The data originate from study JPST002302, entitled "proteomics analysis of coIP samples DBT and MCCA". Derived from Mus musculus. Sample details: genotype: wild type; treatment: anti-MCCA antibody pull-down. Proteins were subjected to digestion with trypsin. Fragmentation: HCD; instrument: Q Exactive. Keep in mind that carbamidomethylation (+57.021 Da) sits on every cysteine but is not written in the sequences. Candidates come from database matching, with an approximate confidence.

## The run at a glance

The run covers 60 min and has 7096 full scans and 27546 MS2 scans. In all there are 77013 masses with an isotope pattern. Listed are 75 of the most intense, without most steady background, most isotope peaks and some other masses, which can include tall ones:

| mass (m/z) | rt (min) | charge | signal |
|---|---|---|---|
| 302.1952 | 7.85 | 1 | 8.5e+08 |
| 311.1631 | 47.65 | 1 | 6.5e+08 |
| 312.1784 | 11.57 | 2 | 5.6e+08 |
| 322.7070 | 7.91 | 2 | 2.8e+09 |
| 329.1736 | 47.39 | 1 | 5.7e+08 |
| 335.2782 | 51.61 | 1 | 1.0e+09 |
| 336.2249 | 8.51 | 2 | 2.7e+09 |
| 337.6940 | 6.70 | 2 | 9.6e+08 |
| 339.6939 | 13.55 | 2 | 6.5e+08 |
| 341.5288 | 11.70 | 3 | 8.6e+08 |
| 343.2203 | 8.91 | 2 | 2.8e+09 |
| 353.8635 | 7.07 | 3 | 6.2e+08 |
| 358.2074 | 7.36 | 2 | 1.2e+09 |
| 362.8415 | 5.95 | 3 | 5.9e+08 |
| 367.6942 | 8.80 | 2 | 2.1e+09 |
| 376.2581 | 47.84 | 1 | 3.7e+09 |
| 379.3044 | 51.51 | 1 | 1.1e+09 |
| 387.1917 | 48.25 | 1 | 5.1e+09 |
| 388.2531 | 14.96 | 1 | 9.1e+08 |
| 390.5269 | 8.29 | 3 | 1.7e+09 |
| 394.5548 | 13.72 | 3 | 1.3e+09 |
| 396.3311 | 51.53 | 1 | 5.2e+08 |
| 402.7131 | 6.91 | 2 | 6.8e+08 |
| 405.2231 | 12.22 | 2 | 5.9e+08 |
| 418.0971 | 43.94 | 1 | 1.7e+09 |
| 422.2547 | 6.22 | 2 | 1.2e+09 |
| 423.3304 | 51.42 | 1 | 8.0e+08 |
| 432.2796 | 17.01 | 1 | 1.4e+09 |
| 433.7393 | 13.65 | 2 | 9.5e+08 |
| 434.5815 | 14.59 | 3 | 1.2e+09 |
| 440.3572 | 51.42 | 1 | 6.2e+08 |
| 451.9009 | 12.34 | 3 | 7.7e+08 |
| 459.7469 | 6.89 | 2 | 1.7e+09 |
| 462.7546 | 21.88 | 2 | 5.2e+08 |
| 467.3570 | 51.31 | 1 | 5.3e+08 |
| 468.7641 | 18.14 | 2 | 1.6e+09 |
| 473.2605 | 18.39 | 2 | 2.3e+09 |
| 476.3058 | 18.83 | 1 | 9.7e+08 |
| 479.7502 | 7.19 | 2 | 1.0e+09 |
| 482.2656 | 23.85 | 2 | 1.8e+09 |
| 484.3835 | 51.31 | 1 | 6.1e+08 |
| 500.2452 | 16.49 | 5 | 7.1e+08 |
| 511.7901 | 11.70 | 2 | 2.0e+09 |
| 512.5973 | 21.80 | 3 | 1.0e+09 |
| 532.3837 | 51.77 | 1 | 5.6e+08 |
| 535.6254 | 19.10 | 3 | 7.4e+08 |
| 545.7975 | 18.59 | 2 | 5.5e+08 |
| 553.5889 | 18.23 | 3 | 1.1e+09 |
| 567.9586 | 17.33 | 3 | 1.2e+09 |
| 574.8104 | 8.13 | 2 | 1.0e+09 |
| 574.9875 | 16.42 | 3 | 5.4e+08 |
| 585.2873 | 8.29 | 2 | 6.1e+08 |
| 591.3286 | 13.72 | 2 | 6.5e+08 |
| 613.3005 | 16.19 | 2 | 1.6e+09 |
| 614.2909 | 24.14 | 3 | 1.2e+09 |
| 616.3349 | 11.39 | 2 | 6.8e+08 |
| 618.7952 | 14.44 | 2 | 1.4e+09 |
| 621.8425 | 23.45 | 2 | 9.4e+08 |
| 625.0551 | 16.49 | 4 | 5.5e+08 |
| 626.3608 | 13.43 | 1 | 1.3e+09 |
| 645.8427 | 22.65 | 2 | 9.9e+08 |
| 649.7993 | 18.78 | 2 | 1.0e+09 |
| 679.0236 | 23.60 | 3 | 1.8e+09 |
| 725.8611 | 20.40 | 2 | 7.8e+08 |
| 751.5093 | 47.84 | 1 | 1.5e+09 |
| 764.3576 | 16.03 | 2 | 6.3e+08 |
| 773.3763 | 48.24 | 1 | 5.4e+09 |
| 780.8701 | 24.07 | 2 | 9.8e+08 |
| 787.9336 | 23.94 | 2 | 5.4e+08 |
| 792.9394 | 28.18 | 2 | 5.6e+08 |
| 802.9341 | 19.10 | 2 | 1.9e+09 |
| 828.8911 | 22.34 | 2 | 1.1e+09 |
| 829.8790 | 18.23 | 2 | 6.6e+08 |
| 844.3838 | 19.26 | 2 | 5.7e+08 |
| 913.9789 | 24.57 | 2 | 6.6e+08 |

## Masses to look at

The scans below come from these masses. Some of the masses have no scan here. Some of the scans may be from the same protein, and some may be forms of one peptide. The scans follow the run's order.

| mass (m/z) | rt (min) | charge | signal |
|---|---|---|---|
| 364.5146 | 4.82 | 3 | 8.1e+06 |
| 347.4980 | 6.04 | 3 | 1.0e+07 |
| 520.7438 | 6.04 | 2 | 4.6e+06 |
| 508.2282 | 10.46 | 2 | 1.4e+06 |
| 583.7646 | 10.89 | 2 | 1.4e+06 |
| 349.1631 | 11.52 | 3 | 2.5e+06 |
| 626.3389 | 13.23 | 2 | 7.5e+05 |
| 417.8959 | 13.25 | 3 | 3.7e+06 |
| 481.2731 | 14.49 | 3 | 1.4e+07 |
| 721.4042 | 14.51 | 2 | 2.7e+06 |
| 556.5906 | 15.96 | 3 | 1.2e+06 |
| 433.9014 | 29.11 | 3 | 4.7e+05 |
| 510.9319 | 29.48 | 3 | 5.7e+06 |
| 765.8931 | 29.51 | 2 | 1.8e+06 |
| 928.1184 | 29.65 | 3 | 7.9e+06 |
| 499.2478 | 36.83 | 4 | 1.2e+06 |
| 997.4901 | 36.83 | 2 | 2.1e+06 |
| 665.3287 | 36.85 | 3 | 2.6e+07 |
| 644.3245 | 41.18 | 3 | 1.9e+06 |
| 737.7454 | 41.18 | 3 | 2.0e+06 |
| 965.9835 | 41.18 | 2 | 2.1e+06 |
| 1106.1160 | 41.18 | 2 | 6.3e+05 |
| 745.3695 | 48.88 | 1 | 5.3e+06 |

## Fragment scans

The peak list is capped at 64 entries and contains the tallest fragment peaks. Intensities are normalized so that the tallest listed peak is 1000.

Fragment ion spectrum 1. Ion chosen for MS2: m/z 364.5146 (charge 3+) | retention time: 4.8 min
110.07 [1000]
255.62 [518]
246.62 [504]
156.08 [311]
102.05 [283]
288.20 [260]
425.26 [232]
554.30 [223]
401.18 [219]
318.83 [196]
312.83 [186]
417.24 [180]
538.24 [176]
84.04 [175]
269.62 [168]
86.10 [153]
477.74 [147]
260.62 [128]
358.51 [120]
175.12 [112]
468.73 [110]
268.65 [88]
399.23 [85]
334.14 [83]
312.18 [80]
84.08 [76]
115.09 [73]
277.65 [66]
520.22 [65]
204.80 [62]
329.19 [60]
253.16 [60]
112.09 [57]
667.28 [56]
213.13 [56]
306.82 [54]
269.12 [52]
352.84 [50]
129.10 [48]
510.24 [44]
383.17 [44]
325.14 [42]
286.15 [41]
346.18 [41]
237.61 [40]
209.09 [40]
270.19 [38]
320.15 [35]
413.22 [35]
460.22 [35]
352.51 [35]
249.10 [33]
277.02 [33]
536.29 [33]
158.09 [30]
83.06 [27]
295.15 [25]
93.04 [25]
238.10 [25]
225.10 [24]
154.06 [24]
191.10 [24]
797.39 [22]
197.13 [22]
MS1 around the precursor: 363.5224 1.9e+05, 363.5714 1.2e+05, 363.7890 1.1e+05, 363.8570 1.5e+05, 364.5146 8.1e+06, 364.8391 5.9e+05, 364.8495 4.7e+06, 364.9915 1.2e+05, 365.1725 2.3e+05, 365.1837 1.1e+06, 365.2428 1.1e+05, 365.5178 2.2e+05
Peak identities: y1 = 175.12, y2 = 312.18, y3 = 425.26, y3^2 = 213.13, y4 = 554.30, y4^2 = 277.65, b3 = 334.14, y1-NH3 = 158.09, y2-NH3 = 295.15, y4-H2O = 536.29, y4-H2O^2 = 268.65, precursor-H2O^3 = 358.51, imm(E-H2O) = 84.04, imm(L/I) = 86.10, imm(E) = 102.05, imm(H) = 110.07, imm(R-NH3) = 112.09
Matches: {"FADFGELHR": 0.75}

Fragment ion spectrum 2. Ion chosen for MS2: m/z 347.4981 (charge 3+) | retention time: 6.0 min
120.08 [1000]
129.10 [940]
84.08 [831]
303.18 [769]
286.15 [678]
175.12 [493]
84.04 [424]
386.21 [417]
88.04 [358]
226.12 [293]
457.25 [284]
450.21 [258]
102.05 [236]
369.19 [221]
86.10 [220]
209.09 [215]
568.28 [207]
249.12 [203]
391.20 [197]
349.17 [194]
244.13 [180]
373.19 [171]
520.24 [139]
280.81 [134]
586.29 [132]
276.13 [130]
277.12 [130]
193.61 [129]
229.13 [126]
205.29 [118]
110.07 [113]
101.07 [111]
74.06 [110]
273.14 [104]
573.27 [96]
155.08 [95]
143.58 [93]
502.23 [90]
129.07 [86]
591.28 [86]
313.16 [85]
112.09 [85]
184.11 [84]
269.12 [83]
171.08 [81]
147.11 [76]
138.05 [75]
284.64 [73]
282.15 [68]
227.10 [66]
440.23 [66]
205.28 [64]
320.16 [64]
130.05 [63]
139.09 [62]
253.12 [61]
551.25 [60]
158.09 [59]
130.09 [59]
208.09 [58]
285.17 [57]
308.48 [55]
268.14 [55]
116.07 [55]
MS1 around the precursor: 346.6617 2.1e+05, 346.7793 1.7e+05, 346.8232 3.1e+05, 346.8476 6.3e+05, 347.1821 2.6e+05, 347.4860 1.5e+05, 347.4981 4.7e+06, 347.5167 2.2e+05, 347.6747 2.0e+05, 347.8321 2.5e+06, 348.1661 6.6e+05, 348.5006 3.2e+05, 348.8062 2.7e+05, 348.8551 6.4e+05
Peak identities: y1 = 175.12, y2 = 303.18, y3 = 450.21, b2 = 244.13, b3 = 391.20, b4 = 520.24, b5 = 591.28, y1-NH3 = 158.09, y2-H2O = 285.17, y2-NH3 = 286.15, y2-NH3^2 = 143.58, y3-CH4SO = 386.21, y4-CH4SO = 457.25, y5-CH4SO = 586.29, b2-H2O = 226.12, b2-NH3 = 227.10, b3-H2O = 373.19, b4-H2O = 502.23, b5-H2O = 573.27, a1 = 88.04, int(FE-CO) = 249.12, int(FE) = 277.12, imm(E-H2O) = 84.04, imm(K-NH3) = 84.08, imm(Q) = 101.07, imm(E) = 102.05, imm(R-NH3) = 112.09, imm(F) = 120.08
Matches: {"DKFEAM[+15.9949]QR": 0.99}

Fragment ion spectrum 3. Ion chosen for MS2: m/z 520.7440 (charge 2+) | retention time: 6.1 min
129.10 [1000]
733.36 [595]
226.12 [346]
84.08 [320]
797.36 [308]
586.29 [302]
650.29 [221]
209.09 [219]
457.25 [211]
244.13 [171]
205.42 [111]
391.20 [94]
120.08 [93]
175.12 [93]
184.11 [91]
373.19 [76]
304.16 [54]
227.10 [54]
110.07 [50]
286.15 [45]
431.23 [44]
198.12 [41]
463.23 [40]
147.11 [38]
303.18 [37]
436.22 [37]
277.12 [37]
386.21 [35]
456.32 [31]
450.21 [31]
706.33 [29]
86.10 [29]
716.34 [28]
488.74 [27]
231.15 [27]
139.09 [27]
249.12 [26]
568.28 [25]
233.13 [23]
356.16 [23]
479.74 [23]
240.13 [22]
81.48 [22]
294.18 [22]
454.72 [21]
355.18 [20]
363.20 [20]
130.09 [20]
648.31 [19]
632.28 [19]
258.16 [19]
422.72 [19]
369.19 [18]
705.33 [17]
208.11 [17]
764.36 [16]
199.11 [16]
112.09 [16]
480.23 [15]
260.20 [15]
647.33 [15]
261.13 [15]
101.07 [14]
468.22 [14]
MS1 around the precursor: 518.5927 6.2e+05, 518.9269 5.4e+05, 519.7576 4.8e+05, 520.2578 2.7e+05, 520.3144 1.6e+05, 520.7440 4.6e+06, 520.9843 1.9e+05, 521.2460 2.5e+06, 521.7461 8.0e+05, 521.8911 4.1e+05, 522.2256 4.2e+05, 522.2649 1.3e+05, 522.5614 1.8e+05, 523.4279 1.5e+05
Same neutral mass as scan 2, in a different charge state and at about the same time. Recurring here: that scan's b2, b3, y1, y2 and y3.
Peak identities: y1 = 175.12, y2 = 303.18, y3 = 450.21, y4^2 = 261.13, y5 = 650.29, y6 = 797.36, y7^2 = 463.23, b2 = 244.13, b3 = 391.20, y2-NH3 = 286.15, y3-CH4SO = 386.21, y4-CH4SO = 457.25, y5-CH4SO = 586.29, y5-H2O = 632.28, y6-CH4SO = 733.36, y7-CH4SO^2 = 431.23, y7-NH3^2 = 454.72, b2-H2O = 226.12, b2-NH3 = 227.10, b3-H2O = 373.19, a3 = 363.20, precursor-CH4SO^2 = 488.74, imm(K-NH3) = 84.08, imm(Q) = 101.07, imm(R-NH3) = 112.09, imm(F) = 120.08
Matches: {"DKFEAM[+15.9949]QR": 0.99}

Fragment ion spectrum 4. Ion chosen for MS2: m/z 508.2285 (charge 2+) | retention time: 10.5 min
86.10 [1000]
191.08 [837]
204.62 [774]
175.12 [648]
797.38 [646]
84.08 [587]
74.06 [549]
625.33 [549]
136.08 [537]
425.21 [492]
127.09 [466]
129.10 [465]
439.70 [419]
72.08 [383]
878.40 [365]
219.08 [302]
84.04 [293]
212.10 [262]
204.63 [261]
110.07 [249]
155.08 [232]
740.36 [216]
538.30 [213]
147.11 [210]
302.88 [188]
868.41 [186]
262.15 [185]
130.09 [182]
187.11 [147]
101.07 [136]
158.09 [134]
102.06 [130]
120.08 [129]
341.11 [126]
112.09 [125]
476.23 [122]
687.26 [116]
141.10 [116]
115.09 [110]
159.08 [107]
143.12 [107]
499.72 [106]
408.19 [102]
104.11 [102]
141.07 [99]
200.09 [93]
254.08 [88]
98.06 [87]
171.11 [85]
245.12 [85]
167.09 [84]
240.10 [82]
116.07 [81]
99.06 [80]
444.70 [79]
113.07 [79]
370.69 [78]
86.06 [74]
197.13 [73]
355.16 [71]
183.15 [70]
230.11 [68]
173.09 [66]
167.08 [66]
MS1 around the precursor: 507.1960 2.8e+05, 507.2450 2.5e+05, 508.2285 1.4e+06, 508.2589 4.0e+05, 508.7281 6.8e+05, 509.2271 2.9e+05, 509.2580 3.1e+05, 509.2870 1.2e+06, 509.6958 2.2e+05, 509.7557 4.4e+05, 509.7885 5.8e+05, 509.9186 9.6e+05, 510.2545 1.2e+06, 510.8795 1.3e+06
Peak identities: y1 = 175.12, y2 = 262.15, y3 = 425.21, y4 = 538.30, y5 = 625.33, y6 = 740.36, y7 = 797.38, y8 = 868.41, b2 = 219.08, y1-NH3 = 158.09, y2-NH3 = 245.12, y3-NH3 = 408.19, b2-CH4SO = 155.08, b3-CH4SO = 212.10, a2 = 191.08, precursor-CH4SO^2 = 476.23, precursor-NH3^2 = 499.72, imm(L/I) = 86.10, imm(R-NH3) = 112.09, imm(Y) = 136.08
Matches: {"M[+15.9949]AGDSLYSR": 0.99}

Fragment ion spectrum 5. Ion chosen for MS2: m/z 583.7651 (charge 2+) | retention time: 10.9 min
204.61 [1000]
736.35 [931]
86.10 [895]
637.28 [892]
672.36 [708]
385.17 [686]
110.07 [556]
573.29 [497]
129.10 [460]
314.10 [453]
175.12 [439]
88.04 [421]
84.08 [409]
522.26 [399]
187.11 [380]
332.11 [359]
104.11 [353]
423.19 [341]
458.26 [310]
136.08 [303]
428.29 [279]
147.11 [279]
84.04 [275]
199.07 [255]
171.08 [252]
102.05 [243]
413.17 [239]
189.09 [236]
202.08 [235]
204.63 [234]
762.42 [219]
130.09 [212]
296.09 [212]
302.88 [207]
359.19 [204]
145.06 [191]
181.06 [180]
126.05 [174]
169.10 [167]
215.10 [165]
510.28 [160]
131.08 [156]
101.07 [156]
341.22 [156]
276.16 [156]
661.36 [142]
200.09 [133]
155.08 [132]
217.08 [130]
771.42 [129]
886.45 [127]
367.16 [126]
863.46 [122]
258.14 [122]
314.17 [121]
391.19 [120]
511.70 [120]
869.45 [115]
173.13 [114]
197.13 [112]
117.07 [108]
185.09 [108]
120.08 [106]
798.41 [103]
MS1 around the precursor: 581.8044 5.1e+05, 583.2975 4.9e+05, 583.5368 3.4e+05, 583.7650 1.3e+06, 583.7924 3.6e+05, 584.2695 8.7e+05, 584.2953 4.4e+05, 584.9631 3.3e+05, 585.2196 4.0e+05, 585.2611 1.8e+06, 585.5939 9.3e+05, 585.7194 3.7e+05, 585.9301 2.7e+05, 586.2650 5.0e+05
Peak identities: y1 = 147.11, y2 = 276.16, y3 = 423.19, y4 = 522.26, y5 = 637.28, y6 = 736.35, b2 = 217.08, b3 = 332.11, y1-H2O = 129.10, y1-NH3 = 130.09, y2-H2O = 258.14, y3-CH4SO = 359.19, y4-CH4SO = 458.26, y5-CH4SO = 573.29, y6-CH4SO = 672.36, y7-CH4SO = 771.42, y8-CH4SO = 886.45, b2-H2O = 199.07, b3-H2O = 314.10, b4-H2O = 413.17, a1 = 102.05, a2 = 189.09, int(DVV) = 314.17, imm(E-H2O) = 84.04, imm(K-NH3) = 84.08, imm(D) = 88.04
Matches: {"ESDVVDVM[+15.9949]EK": 0.99}

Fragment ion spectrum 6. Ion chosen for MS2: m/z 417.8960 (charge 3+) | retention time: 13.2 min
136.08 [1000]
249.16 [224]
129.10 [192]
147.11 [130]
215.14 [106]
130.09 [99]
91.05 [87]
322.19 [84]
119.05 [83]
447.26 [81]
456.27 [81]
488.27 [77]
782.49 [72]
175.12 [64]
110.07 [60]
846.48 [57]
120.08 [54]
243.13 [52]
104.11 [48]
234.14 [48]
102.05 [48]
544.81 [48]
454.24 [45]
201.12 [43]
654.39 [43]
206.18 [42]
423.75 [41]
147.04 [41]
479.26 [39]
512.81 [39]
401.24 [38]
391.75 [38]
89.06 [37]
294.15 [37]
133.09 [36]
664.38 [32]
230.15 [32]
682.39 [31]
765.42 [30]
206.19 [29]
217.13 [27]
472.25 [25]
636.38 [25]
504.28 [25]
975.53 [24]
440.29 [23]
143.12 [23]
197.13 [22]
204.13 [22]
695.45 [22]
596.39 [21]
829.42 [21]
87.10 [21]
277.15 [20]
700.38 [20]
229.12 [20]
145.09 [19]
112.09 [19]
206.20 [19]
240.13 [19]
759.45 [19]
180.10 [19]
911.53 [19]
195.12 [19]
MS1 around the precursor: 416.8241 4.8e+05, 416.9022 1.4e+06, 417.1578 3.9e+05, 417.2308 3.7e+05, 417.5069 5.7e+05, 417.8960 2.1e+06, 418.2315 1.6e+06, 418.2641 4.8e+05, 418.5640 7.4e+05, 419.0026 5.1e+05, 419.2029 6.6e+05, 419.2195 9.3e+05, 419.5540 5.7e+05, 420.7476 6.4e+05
Peak identities: y1 = 147.11, y2 = 294.15, y4 = 504.28, y6 = 759.45, y7 = 846.48, y7^2 = 423.75, y8 = 975.53, y8^2 = 488.27, y9^2 = 544.81, b2 = 277.15, y1-H2O = 129.10, y1-NH3 = 130.09, y2-CH4SO = 230.15, y4-CH4SO = 440.29, y5-CH4SO = 596.39, y5-NH3^2 = 322.19, y6-CH4SO = 695.45, y7-CH4SO = 782.49, y7-CH4SO^2 = 391.75, y8-CH4SO = 911.53, y8-CH4SO^2 = 456.27, y8-H2O^2 = 479.26, y9-CH4SO^2 = 512.81, a2 = 249.16, int(LE-CO) = 215.14, int(LE) = 243.13, int(ESVR) = 472.25, imm(E) = 102.05, imm(R-NH3) = 112.09, imm(Y) = 136.08
Matches: {"YLESVRPLM[+15.9949]K": 0.99}

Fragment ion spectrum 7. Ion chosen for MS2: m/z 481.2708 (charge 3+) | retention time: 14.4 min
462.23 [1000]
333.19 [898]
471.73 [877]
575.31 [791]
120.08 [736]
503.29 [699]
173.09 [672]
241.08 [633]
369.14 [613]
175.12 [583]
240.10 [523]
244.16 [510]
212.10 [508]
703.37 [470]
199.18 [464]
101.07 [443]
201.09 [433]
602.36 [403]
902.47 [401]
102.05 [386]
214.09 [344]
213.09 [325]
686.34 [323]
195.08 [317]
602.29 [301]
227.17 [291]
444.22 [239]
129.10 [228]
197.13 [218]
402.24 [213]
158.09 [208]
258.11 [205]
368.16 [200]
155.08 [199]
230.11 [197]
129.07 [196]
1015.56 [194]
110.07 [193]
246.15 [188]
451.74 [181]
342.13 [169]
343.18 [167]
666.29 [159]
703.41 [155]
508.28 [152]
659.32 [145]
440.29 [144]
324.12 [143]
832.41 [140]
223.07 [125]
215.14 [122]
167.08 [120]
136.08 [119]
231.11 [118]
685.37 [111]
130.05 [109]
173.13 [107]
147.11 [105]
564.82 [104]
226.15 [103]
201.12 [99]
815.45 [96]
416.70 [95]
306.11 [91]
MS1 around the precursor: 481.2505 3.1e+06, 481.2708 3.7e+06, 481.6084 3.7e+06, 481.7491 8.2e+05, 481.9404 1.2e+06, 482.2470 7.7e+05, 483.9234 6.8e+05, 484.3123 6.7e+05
Peak identities: y1 = 147.11, y2 = 244.16, y4 = 440.29, y7 = 815.45, y8 = 902.47, y8^2 = 451.74, y9 = 1015.56, y9^2 = 508.28, y10^2 = 564.82, b2 = 201.09, y1-H2O = 129.10, y2-H2O = 226.15, a2 = 173.09, imm(E) = 102.05
Matches: {"AEILLSSCKPVPK": 0.90}

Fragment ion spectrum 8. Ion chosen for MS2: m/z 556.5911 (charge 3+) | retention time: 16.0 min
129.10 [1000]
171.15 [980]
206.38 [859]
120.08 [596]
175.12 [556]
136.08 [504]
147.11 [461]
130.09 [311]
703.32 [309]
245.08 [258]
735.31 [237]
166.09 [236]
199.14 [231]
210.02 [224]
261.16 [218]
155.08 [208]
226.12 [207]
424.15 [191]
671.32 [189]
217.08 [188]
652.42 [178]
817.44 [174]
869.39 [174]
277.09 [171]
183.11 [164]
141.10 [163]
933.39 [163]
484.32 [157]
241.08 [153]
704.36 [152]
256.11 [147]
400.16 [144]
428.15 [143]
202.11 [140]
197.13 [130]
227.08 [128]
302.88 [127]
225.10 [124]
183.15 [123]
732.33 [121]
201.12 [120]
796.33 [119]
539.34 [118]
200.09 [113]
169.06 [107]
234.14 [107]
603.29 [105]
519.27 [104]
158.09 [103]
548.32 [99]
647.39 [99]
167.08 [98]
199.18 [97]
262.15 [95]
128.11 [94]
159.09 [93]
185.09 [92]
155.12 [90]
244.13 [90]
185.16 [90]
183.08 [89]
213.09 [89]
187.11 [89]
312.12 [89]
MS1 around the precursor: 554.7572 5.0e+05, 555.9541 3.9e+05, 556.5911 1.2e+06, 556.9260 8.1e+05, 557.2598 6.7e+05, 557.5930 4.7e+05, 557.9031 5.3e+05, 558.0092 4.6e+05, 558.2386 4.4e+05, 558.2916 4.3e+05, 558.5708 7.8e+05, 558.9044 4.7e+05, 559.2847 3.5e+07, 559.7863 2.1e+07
Peak identities: y1 = 147.11, y2 = 261.16, y6 = 796.33, y7 = 933.39, y11^2 = 735.31, b2 = 199.14, y1-H2O = 129.10, y1-NH3 = 130.09, y2-NH3 = 244.13, y5-CH4SO = 603.29, y6-CH4SO = 732.33, y7-CH4SO = 869.39, y11-CH4SO^2 = 703.32, a2 = 171.15, int(M[+15.9949]EF) = 424.15, imm(F) = 120.08
Matches: {"VVM[+15.9949]EFLHECM[+15.9949]VNK": 0.90}

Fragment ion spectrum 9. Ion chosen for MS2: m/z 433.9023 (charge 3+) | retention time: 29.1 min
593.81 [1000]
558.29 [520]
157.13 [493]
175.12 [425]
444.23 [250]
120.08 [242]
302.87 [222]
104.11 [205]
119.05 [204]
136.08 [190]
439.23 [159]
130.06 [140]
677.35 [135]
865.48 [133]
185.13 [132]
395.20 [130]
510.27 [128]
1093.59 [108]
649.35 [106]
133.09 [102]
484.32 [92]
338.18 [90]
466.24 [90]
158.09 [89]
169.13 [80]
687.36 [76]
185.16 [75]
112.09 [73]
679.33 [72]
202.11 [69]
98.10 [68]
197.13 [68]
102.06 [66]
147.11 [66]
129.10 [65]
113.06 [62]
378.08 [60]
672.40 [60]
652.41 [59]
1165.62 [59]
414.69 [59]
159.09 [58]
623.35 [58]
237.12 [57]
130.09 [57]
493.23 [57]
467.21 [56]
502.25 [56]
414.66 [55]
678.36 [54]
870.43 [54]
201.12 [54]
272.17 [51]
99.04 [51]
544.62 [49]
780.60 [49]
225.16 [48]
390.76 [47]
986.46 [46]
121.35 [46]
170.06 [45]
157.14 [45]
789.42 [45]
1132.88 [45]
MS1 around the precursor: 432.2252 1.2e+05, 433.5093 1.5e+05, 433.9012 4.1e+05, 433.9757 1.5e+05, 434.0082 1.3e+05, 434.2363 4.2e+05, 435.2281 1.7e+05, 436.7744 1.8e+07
Peak identities: y1 = 175.12, y2 = 338.18, y3 = 439.23, y4 = 510.27, y5 = 623.35, y7^2 = 444.23, y9^2 = 558.29, y10^2 = 593.81, b2 = 185.13, b6 = 677.35, y1-NH3 = 158.09, y7-NH3 = 870.43, a2 = 157.13, a6 = 649.35, imm(R-NH3) = 112.09, imm(Y) = 136.08
Matches: {"LALDLEIATYR with a sodium ion in place of a proton (+21.982 Da) (unlocalised)": 0.75, "LALDIEIATYR, carrying a sodium ion in place of a proton (+21.982 Da) at an undetermined site": 0.15}
These differ only by I and L, which have the same mass.

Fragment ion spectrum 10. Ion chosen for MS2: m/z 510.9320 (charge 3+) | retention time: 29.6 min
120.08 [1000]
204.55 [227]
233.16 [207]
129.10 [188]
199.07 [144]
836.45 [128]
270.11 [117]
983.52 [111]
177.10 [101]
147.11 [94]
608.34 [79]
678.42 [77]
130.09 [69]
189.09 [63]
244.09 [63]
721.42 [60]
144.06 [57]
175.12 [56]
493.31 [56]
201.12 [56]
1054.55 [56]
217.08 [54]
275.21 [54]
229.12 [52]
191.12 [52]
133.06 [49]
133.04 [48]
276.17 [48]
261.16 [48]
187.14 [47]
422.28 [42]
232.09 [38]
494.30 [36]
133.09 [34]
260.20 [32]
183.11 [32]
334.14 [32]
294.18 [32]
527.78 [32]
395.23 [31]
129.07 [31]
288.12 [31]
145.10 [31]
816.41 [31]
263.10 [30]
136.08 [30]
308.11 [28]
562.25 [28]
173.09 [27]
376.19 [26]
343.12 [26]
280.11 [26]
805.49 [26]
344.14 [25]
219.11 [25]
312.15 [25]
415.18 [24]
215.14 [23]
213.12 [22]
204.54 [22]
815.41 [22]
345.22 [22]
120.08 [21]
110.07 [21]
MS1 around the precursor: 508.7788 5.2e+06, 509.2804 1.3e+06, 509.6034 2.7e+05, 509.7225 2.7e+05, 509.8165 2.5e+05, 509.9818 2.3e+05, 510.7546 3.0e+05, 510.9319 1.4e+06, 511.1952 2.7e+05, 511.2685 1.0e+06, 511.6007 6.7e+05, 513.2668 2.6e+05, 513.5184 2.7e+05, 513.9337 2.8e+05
Peak identities: y1 = 147.11, y2 = 275.21, y3 = 422.28, y4 = 493.31, y5 = 608.34, y6 = 721.42, y7 = 836.45, y8 = 983.52, y9 = 1054.55, y9^2 = 527.78, b2 = 261.16, b3 = 376.19, y1-H2O = 129.10, y1-NH3 = 130.09, a2 = 233.16, int(TA-CO) = 145.10, int(TA) = 173.09, int(DT-CO) = 189.09, int(AF-CO) = 191.12, int(DT-H2O) = 199.07, int(LD-CO) = 201.12, int(DT) = 217.08, int(AF) = 219.11, int(LD) = 229.12, int(FD) = 263.10, int(DTA-H2O) = 270.11, int(FK) = 276.17, int(DTA) = 288.12, int(AFD) = 334.14, int(DLD) = 344.14, int(DLDA) = 415.18, imm(F) = 120.08
Matches: {"FLDTAFDLDAFKK": 0.99}

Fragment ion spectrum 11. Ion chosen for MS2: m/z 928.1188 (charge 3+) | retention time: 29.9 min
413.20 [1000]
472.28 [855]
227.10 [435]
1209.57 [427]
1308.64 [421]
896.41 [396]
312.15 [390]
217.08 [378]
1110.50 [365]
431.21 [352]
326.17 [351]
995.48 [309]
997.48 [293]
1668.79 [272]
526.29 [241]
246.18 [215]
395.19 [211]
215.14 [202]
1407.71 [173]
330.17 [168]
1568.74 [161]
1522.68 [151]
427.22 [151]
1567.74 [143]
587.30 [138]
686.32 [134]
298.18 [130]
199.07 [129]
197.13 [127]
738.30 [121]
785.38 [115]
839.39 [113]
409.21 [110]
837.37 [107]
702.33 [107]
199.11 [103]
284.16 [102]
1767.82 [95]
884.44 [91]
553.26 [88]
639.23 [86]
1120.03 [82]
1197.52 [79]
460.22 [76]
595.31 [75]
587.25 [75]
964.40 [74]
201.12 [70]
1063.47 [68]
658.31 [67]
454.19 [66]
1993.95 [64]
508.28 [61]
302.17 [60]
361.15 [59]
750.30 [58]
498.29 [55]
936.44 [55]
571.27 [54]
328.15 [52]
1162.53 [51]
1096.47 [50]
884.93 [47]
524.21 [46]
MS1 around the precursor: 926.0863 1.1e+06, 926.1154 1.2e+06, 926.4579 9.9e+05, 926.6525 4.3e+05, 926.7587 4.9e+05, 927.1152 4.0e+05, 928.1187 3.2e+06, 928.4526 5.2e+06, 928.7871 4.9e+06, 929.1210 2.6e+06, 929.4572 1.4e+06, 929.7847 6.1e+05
Peak identities: none
Matches: no reliable match

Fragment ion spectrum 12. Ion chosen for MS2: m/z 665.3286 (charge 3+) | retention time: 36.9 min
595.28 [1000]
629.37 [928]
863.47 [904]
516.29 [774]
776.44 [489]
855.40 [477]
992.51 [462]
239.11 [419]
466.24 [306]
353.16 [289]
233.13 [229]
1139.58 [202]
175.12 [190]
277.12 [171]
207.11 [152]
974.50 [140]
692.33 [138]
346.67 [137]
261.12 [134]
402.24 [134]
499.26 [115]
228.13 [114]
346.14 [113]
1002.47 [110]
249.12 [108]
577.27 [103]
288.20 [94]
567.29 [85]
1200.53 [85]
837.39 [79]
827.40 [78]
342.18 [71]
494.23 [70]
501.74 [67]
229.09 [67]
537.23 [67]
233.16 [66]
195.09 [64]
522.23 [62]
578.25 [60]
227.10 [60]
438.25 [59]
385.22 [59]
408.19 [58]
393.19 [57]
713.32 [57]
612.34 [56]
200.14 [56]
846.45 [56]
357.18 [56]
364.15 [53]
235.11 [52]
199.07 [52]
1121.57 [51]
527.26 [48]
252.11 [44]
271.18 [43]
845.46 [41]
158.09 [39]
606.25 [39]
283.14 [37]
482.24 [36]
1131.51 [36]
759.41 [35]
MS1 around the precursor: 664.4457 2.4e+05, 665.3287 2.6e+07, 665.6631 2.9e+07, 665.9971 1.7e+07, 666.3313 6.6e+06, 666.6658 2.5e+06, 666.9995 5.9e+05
Peak identities: y1 = 175.12, y2 = 288.20, y3 = 402.24, y4 = 516.29, y5 = 629.37, y6 = 776.44, y7 = 863.47, y8 = 992.51, y9 = 1139.58, b2 = 239.11, b3 = 353.16, b4 = 466.24, b5 = 595.28, b6 = 692.33, b6^2 = 346.67, b7 = 855.40, b8 = 1002.47, b8^2 = 501.74, b9 = 1131.51, y1-NH3 = 158.09, y2-NH3 = 271.18, y3-NH3 = 385.22, y4-NH3 = 499.26, y5-NH3 = 612.34, y6-NH3 = 759.41, y7-H2O = 845.46, y7-NH3 = 846.45, y8-H2O = 974.50, y9-H2O = 1121.57, b5-H2O = 577.27, b5-NH3 = 578.25, b7-H2O = 837.39, b10-H2O = 1200.53, a4 = 438.25, a5 = 567.29, a7 = 827.40, int(NL-CO) = 200.14, int(SF-CO) = 207.11, int(EP) = 227.10, int(NL) = 228.13, int(NN) = 229.09, int(PY-CO) = 233.13, int(SF) = 235.11, int(FE-CO) = 249.12, int(HN) = 252.11, int(PY) = 261.12, int(FE) = 277.12, int(INN) = 342.18, int(FES-H2O) = 346.14, int(NLE) = 357.18, int(FES) = 364.15, int(PYF) = 408.19, int(HNLE) = 494.23, int(EPYF) = 537.23
Matches: {"THNLEPYFESFINNLR": 0.99}

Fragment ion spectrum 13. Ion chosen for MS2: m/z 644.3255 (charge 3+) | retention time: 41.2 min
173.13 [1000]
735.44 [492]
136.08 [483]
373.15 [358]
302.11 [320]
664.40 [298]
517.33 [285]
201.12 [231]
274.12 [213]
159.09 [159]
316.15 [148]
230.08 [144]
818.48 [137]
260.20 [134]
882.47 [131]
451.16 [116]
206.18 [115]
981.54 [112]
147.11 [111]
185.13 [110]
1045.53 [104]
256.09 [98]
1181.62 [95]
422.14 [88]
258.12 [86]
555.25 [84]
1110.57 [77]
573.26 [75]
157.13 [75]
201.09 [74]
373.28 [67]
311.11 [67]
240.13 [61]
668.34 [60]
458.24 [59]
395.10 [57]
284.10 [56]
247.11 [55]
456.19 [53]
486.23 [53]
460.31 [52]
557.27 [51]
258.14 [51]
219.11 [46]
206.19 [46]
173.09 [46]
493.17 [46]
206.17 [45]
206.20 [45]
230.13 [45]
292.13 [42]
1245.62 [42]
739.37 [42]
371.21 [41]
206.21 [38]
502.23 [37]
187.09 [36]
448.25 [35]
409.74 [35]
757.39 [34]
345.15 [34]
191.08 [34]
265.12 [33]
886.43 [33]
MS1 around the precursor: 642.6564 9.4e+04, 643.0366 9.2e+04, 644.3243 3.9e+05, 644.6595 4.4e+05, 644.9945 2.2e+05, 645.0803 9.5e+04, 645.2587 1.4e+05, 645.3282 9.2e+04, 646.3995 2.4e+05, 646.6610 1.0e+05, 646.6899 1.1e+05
Peak identities: y1 = 147.11, y2 = 260.20, y3 = 373.28, y4 = 460.31, y5 = 517.33, y6 = 664.40, y7 = 735.44, y8 = 882.47, y9 = 1045.53, y11 = 1245.62, b2 = 201.12, b3 = 316.15, b4 = 502.23, b5 = 573.26, b7 = 757.39, b8 = 886.43, y8-CH4SO = 818.48, y9-CH4SO = 981.54, y10-CH4SO = 1110.57, y11-CH4SO = 1181.62, b5-H2O = 555.25, b6-H2O = 668.34, b7-H2O = 739.37, a2 = 173.13, int(AL-CO) = 157.13, int(AE-CO) = 173.09, int(AL) = 185.13, int(AE) = 201.09, int(AF) = 219.11, int(WA-CO) = 230.13, int(GSL-H2O) = 240.13, int(WA) = 258.12, int(GSL) = 258.14, int(DW-CO) = 274.12, int(FGS) = 292.13, int(DW) = 302.11, int(YM[+15.9949]) = 311.11, int(WAL) = 371.21, int(DWA) = 373.15, int(DWAL) = 486.23, imm(Y) = 136.08, imm(W) = 159.09
Matches: {"TVDWALAEYM[+15.9949]AFGSLLK": 0.99}

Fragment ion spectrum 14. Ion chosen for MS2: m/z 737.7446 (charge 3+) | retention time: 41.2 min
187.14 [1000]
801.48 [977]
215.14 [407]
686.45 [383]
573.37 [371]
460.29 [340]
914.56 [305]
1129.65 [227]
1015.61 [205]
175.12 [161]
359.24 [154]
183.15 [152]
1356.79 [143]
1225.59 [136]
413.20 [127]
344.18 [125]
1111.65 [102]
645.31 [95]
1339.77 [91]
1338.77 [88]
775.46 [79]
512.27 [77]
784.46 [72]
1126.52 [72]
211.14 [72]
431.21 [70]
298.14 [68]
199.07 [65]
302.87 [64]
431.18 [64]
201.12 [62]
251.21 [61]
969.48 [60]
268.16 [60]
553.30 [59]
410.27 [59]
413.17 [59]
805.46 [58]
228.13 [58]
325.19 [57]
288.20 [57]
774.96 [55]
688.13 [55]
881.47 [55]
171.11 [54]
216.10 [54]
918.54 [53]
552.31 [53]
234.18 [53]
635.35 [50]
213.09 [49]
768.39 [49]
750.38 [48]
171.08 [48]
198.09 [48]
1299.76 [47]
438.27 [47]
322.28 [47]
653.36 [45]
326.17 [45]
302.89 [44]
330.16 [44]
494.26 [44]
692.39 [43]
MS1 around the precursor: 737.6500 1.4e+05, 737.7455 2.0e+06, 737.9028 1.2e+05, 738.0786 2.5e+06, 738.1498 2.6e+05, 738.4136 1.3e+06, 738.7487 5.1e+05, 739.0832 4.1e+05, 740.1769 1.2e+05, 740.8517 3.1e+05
Peak identities: y1 = 175.12, y2 = 288.20, y3 = 359.24, y4 = 460.29, y5 = 573.37, y6 = 686.45, y7 = 801.48, y8 = 914.56, y9 = 1015.61, y10 = 1129.65, y12 = 1299.76, y13 = 1356.79, b2 = 215.14, b3 = 344.18, b4 = 431.21, b6 = 645.31, b10 = 969.48, y10-H2O = 1111.65, y13-H2O = 1338.77, y15-H2O^2 = 774.96, b3-H2O = 326.17, b4-H2O = 413.20, b5-H2O = 512.27, a2 = 187.14, int(LG) = 171.11, int(PL-CO) = 183.15, int(NT-H2O) = 198.09, int(PL) = 211.14, int(DP) = 213.09, int(NT) = 216.10, int(LN) = 228.13, int(PLG) = 268.16, int(PLGG) = 325.19, int(LES) = 330.16, int(ESVD) = 431.18, int(PLGGL) = 438.27, int(PLGGLN) = 552.31, y15-H2O^2 iso1 = 775.46, y13-H2O iso1 = 1339.77
Matches: {"TLESVDPLGGLNTIDILTAIR": 0.99}

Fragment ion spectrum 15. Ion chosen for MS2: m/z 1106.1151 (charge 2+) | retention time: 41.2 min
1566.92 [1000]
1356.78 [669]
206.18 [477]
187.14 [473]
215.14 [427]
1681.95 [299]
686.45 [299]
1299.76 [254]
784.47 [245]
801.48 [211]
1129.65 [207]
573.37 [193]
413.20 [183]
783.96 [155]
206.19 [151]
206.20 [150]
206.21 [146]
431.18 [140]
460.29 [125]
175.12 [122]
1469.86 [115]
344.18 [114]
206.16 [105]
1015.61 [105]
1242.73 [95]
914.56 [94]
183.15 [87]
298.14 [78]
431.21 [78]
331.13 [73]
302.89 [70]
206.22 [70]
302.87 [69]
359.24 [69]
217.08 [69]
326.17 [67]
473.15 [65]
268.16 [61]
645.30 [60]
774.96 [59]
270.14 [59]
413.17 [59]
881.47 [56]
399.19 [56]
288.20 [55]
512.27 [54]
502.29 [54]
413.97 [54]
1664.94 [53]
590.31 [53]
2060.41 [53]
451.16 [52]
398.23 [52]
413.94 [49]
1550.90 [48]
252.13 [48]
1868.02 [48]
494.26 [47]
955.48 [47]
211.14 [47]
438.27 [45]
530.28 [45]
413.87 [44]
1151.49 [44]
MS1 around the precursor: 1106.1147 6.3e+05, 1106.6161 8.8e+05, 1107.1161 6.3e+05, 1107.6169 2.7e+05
The same neutral mass as scan 14, in a different charge state and at about the same time. Shared peaks include scan 14's y5, y6, y7, y8, y9, y10, y12 and y13.
Peak identities: y1 = 175.12, y2 = 288.20, y3 = 359.24, y4 = 460.29, y5 = 573.37, y6 = 686.45, y7 = 801.48, y8 = 914.56, y9 = 1015.61, y10 = 1129.65, y11 = 1242.73, y12 = 1299.76, y13 = 1356.78, y14 = 1469.86, y15 = 1566.92, y15^2 = 783.96, y16 = 1681.95, b2 = 215.14, b3 = 344.18, b4 = 431.21, b5 = 530.28, b6 = 645.30, y15-H2O^2 = 774.96, b3-H2O = 326.17, b4-H2O = 413.20, b5-H2O = 512.27, a2 = 187.14, a5 = 502.29, int(PL-CO) = 183.15, int(PL) = 211.14, int(ES) = 217.08, int(PLG) = 268.16, int(SVDP) = 399.19, int(ESVD) = 431.18, int(PLGGL) = 438.27, y15^2 iso1 = 784.47
Matches: {"TLESVDPLGGLNTIDILTAIR": 0.99}

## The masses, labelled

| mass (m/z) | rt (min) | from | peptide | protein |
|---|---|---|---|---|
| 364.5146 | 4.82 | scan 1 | FADFGELHR (uncertain) | - |
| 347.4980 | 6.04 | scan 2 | DKFEAM[+15.9949]QR | Nexn |
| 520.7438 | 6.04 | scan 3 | DKFEAM[+15.9949]QR | Nexn |
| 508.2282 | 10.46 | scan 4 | M[+15.9949]AGDSLYSR | Ablim2 |
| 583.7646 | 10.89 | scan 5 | ESDVVDVM[+15.9949]EK | Sorbs2 |
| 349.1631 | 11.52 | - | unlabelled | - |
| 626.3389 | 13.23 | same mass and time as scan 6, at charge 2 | YLESVRPLM[+15.9949]K | Cpt1a |
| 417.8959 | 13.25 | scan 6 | YLESVRPLM[+15.9949]K | Cpt1a |
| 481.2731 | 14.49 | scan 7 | AEILLSSCKPVPK | Nexn |
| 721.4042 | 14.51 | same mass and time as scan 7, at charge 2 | AEILLSSCKPVPK | Nexn |
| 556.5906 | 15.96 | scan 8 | VVM[+15.9949]EFLHECM[+15.9949]VNK | Znf326 |
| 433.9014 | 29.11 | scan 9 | LALDLEIATYR with a sodium ion in place of a proton (+21.982 Da); the site is not settled (I or L uncertain) | KRT1 of Homo sapiens (or a close relative), a contaminant |
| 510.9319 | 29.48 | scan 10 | FLDTAFDLDAFKK | Ogdh |
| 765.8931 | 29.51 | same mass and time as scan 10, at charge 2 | FLDTAFDLDAFKK | Ogdh |
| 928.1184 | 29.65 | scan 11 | unlabelled | - |
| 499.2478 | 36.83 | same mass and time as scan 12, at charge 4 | THNLEPYFESFINNLR | KRT1 of Homo sapiens (or a close relative), a contaminant |
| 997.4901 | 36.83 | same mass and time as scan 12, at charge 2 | THNLEPYFESFINNLR | KRT1 of Homo sapiens (or a close relative), a contaminant |
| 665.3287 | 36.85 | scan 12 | THNLEPYFESFINNLR | KRT1 of Homo sapiens (or a close relative), a contaminant |
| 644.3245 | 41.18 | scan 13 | TVDWALAEYM[+15.9949]AFGSLLK | Ogdh |
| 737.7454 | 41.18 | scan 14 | TLESVDPLGGLNTIDILTAIR | Dnm1l |
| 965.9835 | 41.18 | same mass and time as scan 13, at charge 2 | TVDWALAEYM[+15.9949]AFGSLLK | Ogdh |
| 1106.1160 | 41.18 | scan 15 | TLESVDPLGGLNTIDILTAIR | Dnm1l |
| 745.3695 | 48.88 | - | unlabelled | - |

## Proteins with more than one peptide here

- Scans 2, 3 and 7: 2 peptides of Nexilin (Nexn, A0A0G2JEX1). These scans cover residues 8-20 and 33-40 of its 671 residues.
- Scans 9 and 12: 2 peptides of Keratin, type II cytoskeletal 1 (KRT1, P04264, Homo sapiens), a common contaminant. These scans cover residues 224-239 and 473-483 of its 644 residues. 1 of the peptides could also come from a close relative.
- Scans 10 and 13: 2 peptides of 2-oxoglutarate dehydrogenase complex component E1 (Ogdh, Q60597). These scans cover residues 650-666 and 1009-1021 of its 1023 residues.